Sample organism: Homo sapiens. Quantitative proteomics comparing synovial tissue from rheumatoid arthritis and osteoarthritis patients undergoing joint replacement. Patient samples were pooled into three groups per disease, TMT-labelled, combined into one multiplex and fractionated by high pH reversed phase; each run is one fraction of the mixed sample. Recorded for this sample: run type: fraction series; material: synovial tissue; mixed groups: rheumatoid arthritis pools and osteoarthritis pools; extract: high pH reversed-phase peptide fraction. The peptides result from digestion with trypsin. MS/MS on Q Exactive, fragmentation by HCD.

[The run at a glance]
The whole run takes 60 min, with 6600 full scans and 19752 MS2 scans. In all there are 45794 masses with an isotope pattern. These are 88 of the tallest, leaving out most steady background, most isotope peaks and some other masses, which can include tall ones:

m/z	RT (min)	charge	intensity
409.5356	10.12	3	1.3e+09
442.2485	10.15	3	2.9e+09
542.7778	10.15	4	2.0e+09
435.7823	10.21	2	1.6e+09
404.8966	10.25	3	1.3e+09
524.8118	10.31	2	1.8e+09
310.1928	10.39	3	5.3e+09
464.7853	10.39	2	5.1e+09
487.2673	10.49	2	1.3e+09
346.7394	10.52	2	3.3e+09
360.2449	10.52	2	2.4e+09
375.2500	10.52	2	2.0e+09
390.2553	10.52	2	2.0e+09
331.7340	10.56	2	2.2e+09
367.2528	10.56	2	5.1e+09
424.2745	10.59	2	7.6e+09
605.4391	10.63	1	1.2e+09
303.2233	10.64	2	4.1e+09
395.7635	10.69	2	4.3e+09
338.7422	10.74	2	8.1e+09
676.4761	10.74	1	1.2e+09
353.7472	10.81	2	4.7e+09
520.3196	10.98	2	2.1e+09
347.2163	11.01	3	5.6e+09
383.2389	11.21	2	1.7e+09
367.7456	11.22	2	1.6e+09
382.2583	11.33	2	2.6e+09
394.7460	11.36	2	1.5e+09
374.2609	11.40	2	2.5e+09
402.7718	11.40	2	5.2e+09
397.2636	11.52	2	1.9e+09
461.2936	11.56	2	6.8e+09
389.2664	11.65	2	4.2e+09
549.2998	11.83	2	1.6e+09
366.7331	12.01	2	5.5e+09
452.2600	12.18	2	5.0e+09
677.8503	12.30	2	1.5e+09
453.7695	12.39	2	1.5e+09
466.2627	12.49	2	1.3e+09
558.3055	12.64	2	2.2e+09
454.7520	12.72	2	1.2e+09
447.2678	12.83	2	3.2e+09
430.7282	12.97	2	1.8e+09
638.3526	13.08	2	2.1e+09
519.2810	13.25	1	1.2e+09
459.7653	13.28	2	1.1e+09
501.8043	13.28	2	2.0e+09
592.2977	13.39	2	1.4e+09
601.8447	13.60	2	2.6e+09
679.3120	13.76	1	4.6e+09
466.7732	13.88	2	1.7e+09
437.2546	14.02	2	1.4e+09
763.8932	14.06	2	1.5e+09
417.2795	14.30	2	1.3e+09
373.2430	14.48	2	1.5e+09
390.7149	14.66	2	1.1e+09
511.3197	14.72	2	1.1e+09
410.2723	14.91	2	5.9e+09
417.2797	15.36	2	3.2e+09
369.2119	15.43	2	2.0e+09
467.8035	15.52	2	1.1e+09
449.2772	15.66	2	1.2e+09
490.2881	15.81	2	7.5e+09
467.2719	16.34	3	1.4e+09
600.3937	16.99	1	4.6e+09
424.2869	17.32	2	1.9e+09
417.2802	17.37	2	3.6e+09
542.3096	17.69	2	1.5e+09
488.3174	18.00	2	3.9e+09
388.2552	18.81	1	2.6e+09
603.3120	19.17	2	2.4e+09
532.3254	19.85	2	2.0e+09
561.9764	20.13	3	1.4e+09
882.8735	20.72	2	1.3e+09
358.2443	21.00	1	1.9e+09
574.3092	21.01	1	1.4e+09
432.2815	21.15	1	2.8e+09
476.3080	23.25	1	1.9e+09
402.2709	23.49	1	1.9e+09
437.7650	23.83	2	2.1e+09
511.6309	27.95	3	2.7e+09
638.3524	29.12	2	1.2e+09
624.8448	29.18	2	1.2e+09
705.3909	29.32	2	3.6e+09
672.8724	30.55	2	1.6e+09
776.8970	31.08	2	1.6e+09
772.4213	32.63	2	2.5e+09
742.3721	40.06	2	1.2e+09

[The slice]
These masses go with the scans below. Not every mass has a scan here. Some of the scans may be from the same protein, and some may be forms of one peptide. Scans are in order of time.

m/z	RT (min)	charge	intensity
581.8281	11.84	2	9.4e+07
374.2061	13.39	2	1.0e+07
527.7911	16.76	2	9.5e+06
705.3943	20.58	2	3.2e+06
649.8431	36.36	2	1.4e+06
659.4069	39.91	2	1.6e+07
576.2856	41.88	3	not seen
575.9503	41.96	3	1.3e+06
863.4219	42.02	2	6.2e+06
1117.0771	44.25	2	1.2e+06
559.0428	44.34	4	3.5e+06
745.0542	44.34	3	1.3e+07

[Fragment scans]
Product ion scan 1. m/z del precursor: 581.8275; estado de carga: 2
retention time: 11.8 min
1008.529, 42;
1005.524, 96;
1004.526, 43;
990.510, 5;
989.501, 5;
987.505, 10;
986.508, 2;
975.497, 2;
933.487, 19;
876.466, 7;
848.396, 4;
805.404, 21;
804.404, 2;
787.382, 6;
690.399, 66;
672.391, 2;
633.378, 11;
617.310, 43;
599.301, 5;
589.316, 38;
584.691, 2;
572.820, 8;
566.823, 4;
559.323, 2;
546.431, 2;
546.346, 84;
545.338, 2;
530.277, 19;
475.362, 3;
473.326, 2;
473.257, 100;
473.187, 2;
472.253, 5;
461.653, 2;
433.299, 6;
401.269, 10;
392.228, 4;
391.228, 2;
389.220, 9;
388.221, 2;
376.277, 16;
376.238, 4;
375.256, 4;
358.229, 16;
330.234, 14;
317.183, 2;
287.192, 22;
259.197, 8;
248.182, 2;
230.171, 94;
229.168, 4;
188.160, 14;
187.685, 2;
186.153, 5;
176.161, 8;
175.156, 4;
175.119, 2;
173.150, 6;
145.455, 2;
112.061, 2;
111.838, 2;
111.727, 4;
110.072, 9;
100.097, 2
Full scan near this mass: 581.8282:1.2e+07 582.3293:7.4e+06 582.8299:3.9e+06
Assignments:
376.277	y1 +K[+229.1629]
433.299	y2 +G
633.378	y4 +AE
876.466	y6 +QD
287.192	b1 +[+229.1629]-G
530.277	b3 +QD
787.382	b6 +AEG
259.197	a1
572.820	precursor-H2O 2+
230.171	tag ion
Sequence: [+229.1629]-GQDAEGK[+229.1629]
Reliability: very low, 35%
Source protein: Zinc finger protein 469 (ZNF469, Q96JG9), if the peptide is right

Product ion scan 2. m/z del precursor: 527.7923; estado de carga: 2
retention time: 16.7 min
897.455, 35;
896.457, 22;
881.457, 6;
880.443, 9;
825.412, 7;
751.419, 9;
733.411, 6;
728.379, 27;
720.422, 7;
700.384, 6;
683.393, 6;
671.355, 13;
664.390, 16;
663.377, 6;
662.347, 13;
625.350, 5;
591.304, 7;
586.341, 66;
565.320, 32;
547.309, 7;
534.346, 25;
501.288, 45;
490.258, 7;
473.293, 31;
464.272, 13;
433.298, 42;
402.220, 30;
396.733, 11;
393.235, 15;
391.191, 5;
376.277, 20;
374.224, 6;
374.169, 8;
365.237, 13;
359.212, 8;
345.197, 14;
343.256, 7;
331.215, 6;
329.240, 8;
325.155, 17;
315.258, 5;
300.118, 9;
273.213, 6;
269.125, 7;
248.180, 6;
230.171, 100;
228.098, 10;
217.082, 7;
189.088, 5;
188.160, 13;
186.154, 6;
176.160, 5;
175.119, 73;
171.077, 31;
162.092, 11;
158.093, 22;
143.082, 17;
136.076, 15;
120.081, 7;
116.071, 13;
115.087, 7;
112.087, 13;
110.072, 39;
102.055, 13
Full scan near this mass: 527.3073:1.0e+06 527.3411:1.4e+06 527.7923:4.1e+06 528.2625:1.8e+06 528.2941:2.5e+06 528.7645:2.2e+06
Assignments:
175.119	y1 +R
391.191	y3 +SE
490.258	y4 +V
591.304	y5 +T
662.347	y6 +A
393.235	b1 +[+229.1629]-Y
464.272	b2 +A
565.320	b3 +T
664.390	b4 +V
751.419	b5 +S
158.093	y1-NH3
374.169	y3-NH3
547.309	b3-H2O
733.411	b5-H2O
365.237	a1
102.055	E immonium
112.087	R-NH3 immonium
136.076	Y immonium
230.171	tag ion
Sequence: [+229.1629]-YATVSER
Reliability: very high, 99%
Source protein: WASH complex subunit 5 (WASHC5, Q12768)

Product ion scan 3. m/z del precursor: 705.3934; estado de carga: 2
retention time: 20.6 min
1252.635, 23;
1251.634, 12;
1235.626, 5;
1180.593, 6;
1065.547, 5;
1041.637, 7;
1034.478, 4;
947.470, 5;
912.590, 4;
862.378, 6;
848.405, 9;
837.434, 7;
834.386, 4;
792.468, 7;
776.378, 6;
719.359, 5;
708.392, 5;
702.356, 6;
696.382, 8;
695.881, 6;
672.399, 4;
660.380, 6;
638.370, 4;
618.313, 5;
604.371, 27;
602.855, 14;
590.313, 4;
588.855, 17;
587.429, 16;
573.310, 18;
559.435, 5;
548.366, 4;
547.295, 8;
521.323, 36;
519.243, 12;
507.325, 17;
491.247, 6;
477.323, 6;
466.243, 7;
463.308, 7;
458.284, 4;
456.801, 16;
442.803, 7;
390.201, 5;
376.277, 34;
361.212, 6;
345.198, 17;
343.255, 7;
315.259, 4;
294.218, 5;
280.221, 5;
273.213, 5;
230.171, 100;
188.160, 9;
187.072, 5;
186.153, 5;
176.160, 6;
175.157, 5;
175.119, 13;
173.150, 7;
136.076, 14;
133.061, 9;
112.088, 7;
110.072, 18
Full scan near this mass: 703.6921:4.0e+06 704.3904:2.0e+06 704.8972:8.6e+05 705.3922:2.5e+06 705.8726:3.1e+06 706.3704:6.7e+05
Assignments:
376.277	y1 +K[+229.1629]
463.308	y2 +S
792.468	y5 +TEV
390.201	b1 +[+229.1629]-C[+57.0215]
519.243	b2 +E
618.313	b3 +V
719.359	b4 +T
848.405	b5 +E
947.470	b6 +V
491.247	a2
590.313	a3
696.382	precursor-H2O 2+
230.171	tag ion
Sequence: [+229.1629]-C[+57.0215]EVTEVSK[+229.1629]
Reliability: very high, 99%
Source protein: Activator of 90 kDa heat shock protein ATPase homolog 1 (AHSA1, O95433)
Likely interfering peptide: [+229.1629]-DLDEC[+57.0215]ATK[+229.1629] (2+, m/z 705.37): b2 458.284, y2 477.323, b3 573.310, b4 702.356, y4 708.392, y5 837.434, b5 862.378, y7 1065.547

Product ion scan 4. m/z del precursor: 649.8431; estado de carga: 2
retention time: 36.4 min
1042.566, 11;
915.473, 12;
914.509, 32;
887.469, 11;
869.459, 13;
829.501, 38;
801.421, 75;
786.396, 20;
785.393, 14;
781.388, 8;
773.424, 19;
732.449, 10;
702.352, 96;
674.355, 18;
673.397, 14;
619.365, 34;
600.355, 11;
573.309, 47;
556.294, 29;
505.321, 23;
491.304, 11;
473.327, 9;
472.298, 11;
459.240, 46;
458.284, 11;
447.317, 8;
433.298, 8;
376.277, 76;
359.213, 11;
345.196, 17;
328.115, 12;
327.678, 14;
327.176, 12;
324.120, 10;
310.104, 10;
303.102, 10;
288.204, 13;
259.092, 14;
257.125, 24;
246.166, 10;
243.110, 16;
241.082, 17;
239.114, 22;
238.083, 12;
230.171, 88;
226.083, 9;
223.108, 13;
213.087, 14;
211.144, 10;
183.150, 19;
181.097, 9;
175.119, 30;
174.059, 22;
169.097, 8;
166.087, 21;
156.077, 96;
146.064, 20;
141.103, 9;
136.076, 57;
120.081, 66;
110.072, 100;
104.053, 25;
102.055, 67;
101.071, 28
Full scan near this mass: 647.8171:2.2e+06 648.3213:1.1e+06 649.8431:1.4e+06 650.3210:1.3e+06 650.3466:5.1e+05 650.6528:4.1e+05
Assignments:
156.077	y1 +H
257.125	y2 +T
345.196	b1 +[+229.1629]-D
458.284	b2 +L
573.309	b3 +D
702.352	b4 +E
801.421	b5 +V
914.509	b6 +L
1042.566	b7 +Q
239.114	y2-H2O
674.355	a4
773.424	a5
101.071	Q immonium
102.055	E immonium
110.072	H immonium
230.171	tag ion
Sequence: [+229.1629]-DLDEVLQTH
Reliability: very high, 99%
Source protein: Ribosome maturation protein SBDS (SBDS, Q9Y3A5)

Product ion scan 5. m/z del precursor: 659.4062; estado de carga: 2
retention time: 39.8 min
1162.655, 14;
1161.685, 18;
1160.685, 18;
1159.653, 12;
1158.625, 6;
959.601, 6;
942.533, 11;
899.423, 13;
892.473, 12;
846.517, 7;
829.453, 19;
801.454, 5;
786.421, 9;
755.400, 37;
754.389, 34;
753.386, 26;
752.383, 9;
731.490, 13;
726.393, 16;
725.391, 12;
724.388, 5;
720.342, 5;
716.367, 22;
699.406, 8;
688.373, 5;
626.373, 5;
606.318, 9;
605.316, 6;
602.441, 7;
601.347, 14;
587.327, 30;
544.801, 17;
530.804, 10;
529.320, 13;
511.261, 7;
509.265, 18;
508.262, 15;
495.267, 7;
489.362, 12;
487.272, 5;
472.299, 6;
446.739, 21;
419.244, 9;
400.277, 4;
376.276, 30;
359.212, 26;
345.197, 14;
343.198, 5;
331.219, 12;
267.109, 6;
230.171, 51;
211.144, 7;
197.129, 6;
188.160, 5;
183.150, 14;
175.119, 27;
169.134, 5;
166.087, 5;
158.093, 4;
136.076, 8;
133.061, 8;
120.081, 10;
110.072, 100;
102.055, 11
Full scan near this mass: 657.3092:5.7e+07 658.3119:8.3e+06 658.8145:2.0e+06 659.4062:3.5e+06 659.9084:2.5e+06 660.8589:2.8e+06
Assignments:
376.276	y1 +K[+229.1629]
489.362	y2 +L
602.441	y3 +L
731.490	y4 +E
846.517	y5 +D
959.601	y6 +L
359.212	b1 +[+229.1629]-E
472.299	b2 +L
587.327	b3 +D
716.367	b4 +E
829.453	b5 +L
942.533	b6 +L
331.219	a1
688.373	a4
801.454	a5
102.055	E immonium
230.171	tag ion
Sequence: [+229.1629]-ELDELLK[+229.1629]
Reliability: high, 90%
Alternatives: [+229.1629]-EIDELIK[+229.1629] - very low, 10%
Source protein: Ribosome maturation protein SBDS (SBDS, Q9Y3A5) (or a close relative)

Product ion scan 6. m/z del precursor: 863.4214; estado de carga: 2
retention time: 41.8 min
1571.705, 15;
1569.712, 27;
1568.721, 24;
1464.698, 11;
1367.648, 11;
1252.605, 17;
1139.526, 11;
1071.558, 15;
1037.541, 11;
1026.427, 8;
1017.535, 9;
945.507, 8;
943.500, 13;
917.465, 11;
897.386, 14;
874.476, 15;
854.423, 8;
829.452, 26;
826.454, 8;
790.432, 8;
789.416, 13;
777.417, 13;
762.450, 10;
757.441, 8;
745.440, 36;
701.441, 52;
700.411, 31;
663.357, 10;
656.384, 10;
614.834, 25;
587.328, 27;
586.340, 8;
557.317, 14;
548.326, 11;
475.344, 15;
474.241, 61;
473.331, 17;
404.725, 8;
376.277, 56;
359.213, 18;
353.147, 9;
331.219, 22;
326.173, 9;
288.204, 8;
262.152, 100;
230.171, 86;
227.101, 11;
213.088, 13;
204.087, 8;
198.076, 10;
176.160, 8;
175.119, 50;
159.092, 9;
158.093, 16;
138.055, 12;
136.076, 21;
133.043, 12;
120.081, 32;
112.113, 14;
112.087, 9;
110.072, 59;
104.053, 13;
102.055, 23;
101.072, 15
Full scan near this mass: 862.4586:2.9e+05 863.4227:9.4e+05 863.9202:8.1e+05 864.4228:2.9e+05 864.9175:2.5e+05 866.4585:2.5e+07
Assignments:
175.119	y1 +R
262.152	y2 +S
897.386	y7
1026.427	y8 +E
1139.526	y9 +L
1252.605	y10 +I
1367.648	y11 +D
359.213	b1 +[+229.1629]-E
474.241	b2 +D
587.328	b3 +I
700.411	b4 +L
829.452	b5 +E
943.500	b6 +N
1071.558	b7 +Q
1464.698	b10 +FMD
158.093	y1-NH3
331.219	a1
854.423	precursor-H2O 2+
101.072	Q immonium
102.055	E immonium
104.053	M immonium
112.087	R-NH3 immonium
120.081	F immonium
230.171	tag ion
Sequence: [+229.1629]-EDILENQFMDSR
Reliability: very high, 99%
Source protein: Glutathione S-transferase Mu 2 (GSTM2, P28161)

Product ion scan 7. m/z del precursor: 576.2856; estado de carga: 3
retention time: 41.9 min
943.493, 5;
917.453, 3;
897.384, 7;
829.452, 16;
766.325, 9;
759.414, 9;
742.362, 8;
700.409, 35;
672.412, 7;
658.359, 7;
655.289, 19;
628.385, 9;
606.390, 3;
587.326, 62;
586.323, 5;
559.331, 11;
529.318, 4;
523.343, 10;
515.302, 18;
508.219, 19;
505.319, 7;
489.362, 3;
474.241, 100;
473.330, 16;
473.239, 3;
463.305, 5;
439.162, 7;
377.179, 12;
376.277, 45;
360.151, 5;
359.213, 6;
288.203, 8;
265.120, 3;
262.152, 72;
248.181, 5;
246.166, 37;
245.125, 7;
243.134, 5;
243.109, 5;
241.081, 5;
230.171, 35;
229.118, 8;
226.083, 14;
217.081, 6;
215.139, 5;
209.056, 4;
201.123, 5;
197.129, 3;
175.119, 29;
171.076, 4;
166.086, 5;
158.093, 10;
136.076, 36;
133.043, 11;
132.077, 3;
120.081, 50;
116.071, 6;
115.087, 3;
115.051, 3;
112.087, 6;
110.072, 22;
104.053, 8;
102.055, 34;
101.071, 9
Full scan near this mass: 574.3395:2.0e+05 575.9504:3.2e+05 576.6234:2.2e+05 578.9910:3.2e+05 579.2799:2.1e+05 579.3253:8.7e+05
Assignments:
175.119	y1 +R
262.152	y2 +S
377.179	y3 +D
508.219	y4 +M
655.289	y5 +F
897.384	y7 +NQ
359.213	b1 +[+229.1629]-E
474.241	b2 +D
587.326	b3 +I
700.409	b4 +L
829.452	b5 +E
943.493	b6 +N
158.093	y1-NH3
245.125	y2-NH3
360.151	y3-NH3
766.325	y6-NH3
559.331	a3
672.412	a4
201.123	internal DI-CO
215.139	internal LE-CO
229.118	internal DI
243.109	internal NQ
243.134	internal LE
101.071	Q immonium
102.055	E immonium
104.053	M immonium
112.087	R-NH3 immonium
120.081	F immonium
230.171	tag ion
Sequence: [+229.1629]-EDILENQFMDSR picked at isotope +1
Reliability: very high, 99%
Source protein: Glutathione S-transferase Mu 2 (GSTM2, P28161)

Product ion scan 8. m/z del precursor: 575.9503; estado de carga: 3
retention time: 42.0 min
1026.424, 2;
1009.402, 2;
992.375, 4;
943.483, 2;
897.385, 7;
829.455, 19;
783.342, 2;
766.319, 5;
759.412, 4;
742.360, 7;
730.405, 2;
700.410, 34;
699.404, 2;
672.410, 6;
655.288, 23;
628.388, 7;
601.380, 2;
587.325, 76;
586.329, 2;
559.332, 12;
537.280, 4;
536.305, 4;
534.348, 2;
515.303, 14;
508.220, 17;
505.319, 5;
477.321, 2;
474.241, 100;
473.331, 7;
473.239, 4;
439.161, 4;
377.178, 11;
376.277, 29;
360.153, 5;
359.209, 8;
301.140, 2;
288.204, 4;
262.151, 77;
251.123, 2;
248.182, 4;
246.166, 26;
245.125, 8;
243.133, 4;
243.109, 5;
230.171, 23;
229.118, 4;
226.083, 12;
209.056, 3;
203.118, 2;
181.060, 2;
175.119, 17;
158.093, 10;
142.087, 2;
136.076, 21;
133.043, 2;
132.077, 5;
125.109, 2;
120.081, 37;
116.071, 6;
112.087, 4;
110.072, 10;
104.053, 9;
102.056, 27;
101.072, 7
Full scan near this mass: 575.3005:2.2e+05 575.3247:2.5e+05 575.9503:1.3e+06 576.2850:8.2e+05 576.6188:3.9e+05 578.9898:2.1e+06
The same neutral mass as scan 6, at another charge and at about the same time. Shared peaks include scan 6's b2, b3, b4, b5, y1, y2, y7 and y8.
Assignments:
175.119	y1 +R
262.151	y2 +S
377.178	y3 +D
508.220	y4 +M
655.288	y5 +F
783.342	y6 +Q
897.385	y7 +N
1026.424	y8 +E
474.241	b2 +[+229.1629]-ED
587.325	b3 +I
700.410	b4 +L
829.455	b5 +E
158.093	y1-NH3
245.125	y2-NH3
360.153	y3-NH3
766.319	y6-NH3
1009.402	y8-NH3
559.332	a3
672.410	a4
229.118	internal DI
243.109	internal NQ
243.133	internal LE
101.072	Q immonium
102.056	E immonium
104.053	M immonium
112.087	R-NH3 immonium
120.081	F immonium
230.171	tag ion
Sequence: [+229.1629]-EDILENQFMDSR
Reliability: very high, 99%
Source protein: Glutathione S-transferase Mu 2 (GSTM2, P28161)

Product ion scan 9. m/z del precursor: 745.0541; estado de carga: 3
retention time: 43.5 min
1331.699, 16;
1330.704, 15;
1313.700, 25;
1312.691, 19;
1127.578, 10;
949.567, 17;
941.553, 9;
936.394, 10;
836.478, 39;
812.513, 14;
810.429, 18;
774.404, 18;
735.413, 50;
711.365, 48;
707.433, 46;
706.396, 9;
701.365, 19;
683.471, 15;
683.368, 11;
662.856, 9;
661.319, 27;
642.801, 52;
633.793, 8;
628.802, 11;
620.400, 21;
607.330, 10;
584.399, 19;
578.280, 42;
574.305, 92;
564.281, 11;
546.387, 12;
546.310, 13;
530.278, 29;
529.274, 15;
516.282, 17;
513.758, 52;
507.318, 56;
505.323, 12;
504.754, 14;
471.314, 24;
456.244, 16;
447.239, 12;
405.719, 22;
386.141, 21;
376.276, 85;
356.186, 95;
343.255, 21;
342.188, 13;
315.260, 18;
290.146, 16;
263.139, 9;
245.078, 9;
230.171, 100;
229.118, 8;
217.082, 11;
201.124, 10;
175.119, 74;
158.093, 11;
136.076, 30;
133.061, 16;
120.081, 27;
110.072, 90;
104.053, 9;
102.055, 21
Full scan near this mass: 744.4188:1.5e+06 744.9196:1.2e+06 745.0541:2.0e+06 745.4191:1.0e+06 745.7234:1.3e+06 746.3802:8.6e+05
Assignments:
376.276	y1 +K[+229.1629]
507.318	y2 +M
620.400	y3 +L
707.433	y4 +S
836.478	y5 +E
949.567	y6 +I
574.305	b4
711.365	b5 +H
356.186	b5 2+
810.429	b6 +V
405.719	b6 2+
456.244	b7 2+ +T
513.758	b8 2+ +D
578.280	b9 2+ +E
642.801	b10 2+ +E
447.239	b7-H2O 2+
504.754	b8-H2O 2+
633.793	b10-H2O 2+
546.310	a4
683.368	a5
201.124	internal VT
217.082	internal TD
245.078	internal DE
102.055	E immonium
104.053	M immonium
110.072	H immonium
230.171	tag ion
Sequence: [+229.1629]-ASGEHVTDEEIESLMK[+229.1629]
Reliability: very high, 99%
Source protein: Troponin C, skeletal muscle (TNNC2, P02585)

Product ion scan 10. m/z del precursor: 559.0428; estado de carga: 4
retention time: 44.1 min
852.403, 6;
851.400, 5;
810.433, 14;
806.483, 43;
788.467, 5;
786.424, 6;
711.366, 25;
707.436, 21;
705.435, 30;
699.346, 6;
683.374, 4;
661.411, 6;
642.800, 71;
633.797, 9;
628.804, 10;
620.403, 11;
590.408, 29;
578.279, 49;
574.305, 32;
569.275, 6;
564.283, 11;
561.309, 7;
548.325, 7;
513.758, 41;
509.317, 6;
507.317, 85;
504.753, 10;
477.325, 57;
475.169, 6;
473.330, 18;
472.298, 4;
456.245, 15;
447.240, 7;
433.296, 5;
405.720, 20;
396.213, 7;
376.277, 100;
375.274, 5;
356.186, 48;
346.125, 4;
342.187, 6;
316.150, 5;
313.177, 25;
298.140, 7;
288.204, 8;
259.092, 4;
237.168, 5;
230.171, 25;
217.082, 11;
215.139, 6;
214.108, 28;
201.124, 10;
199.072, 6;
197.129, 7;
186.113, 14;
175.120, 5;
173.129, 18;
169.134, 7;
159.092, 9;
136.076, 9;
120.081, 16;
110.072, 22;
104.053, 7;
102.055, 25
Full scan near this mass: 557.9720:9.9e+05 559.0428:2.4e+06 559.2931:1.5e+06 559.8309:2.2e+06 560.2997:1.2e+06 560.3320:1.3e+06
The same neutral mass as scan 9, at another charge. The peaks in common include scan 9's b7 2+, b8 2+, b9 2+, b10 2+, y1, y2, y3 and y4.
Assignments:
376.277	y1 +K[+229.1629]
507.317	y2 +M
620.403	y3 +L
707.436	y4 +S
574.305	b4
711.366	b5 +H
356.186	b5 2+
810.433	b6 +V
405.720	b6 2+
456.245	b7 2+ +T
513.758	b8 2+ +D
578.279	b9 2+ +E
642.800	b10 2+ +E
699.346	b11 2+ +I
447.240	b7-H2O 2+
504.753	b8-H2O 2+
569.275	b9-H2O 2+
633.797	b10-H2O 2+
683.374	a5
173.129	internal VT-CO
199.072	internal TD-H2O
201.124	internal VT
217.082	internal TD
259.092	internal EE
298.140	internal VTD-H2O
316.150	internal VTD
346.125	internal TDE
475.169	internal TDEE
102.055	E immonium
104.053	M immonium
110.072	H immonium
230.171	tag ion
Sequence: [+229.1629]-ASGEHVTDEEIESLMK[+229.1629]
Reliability: very high, 99%
Source protein: Troponin C, skeletal muscle (TNNC2, P02585)

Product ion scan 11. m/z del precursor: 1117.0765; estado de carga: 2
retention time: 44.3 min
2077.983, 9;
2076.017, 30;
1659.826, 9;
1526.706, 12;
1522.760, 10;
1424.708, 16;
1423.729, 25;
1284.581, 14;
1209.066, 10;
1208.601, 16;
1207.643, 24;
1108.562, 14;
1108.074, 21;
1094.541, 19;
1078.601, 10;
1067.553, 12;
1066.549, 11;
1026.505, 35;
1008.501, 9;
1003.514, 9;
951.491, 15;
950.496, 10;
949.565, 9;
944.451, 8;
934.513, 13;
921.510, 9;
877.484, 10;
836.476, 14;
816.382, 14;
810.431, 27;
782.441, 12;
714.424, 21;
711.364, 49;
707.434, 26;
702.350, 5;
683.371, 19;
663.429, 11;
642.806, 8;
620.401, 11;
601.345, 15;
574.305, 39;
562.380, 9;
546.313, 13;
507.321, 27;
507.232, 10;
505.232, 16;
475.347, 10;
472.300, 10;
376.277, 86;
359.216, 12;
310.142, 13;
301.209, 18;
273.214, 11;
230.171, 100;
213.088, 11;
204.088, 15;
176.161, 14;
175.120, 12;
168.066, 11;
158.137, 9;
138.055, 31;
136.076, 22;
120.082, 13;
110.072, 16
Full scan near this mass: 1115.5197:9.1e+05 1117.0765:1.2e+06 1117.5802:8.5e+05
Same neutral mass as scan 9, at another charge. The peaks in common include that scan's b6, b10 2+, y1, y2, y3, y4, y5 and y6.
Assignments:
376.277	y1 +K[+229.1629]
507.321	y2 +M
620.401	y3 +L
707.434	y4 +S
836.476	y5 +E
949.565	y6 +I
1078.601	y7 +E
1207.643	y8 +E
1423.729	y10 +TD
1659.826	y12 +HV
301.209	b1 +[+229.1629]-A
574.305	b4 +SGE
711.364	b5 +H
810.431	b6 +V
1026.505	b8 +TD
1284.581	b10 +EE
642.806	b10 2+
1526.706	b12 +IE
1008.501	b8-H2O
273.214	a1
546.313	a4
683.371	a5
782.441	a6
1108.074	precursor-H2O 2+
1108.562	precursor-NH3 2+
110.072	H immonium
230.171	tag ion
Sequence: [+229.1629]-ASGEHVTDEEIESLMK[+229.1629]
Reliability: very high, 99%
Source protein: Troponin C, skeletal muscle (TNNC2, P02585)

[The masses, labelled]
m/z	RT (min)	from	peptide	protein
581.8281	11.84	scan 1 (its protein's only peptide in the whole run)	[+229.1629]-GQDAEGK[+229.1629] (only a guess)	ZNF469, if the peptide is right (rests on one peptide)
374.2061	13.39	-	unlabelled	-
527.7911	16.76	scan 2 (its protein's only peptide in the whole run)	[+229.1629]-YATVSER	WASHC5 (rests on one peptide)
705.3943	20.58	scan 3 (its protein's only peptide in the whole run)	[+229.1629]-C[+57.0215]EVTEVSK[+229.1629]	AHSA1 (rests on one peptide)
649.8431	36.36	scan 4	[+229.1629]-DLDEVLQTH	SBDS
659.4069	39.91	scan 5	[+229.1629]-ELDELLK[+229.1629]	SBDS (or a close relative)
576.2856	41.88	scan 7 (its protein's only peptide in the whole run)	[+229.1629]-EDILENQFMDSR picked at isotope +1	GSTM2 (rests on one peptide)
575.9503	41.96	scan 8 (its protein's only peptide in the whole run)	[+229.1629]-EDILENQFMDSR	GSTM2 (rests on one peptide)
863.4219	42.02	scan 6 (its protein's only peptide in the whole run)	[+229.1629]-EDILENQFMDSR	GSTM2 (rests on one peptide)
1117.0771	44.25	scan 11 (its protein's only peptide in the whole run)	[+229.1629]-ASGEHVTDEEIESLMK[+229.1629]	TNNC2 (rests on one peptide)
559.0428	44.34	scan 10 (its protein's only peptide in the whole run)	[+229.1629]-ASGEHVTDEEIESLMK[+229.1629]	TNNC2 (rests on one peptide)
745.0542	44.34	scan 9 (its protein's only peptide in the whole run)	[+229.1629]-ASGEHVTDEEIESLMK[+229.1629]	TNNC2 (rests on one peptide)

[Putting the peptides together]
- Scans 4 and 5: 2 peptides of Ribosome maturation protein SBDS (SBDS, Q9Y3A5). These scans cover residues 46-54 and 219-225 of its 250 residues. 1 of the peptides could also come from a close relative.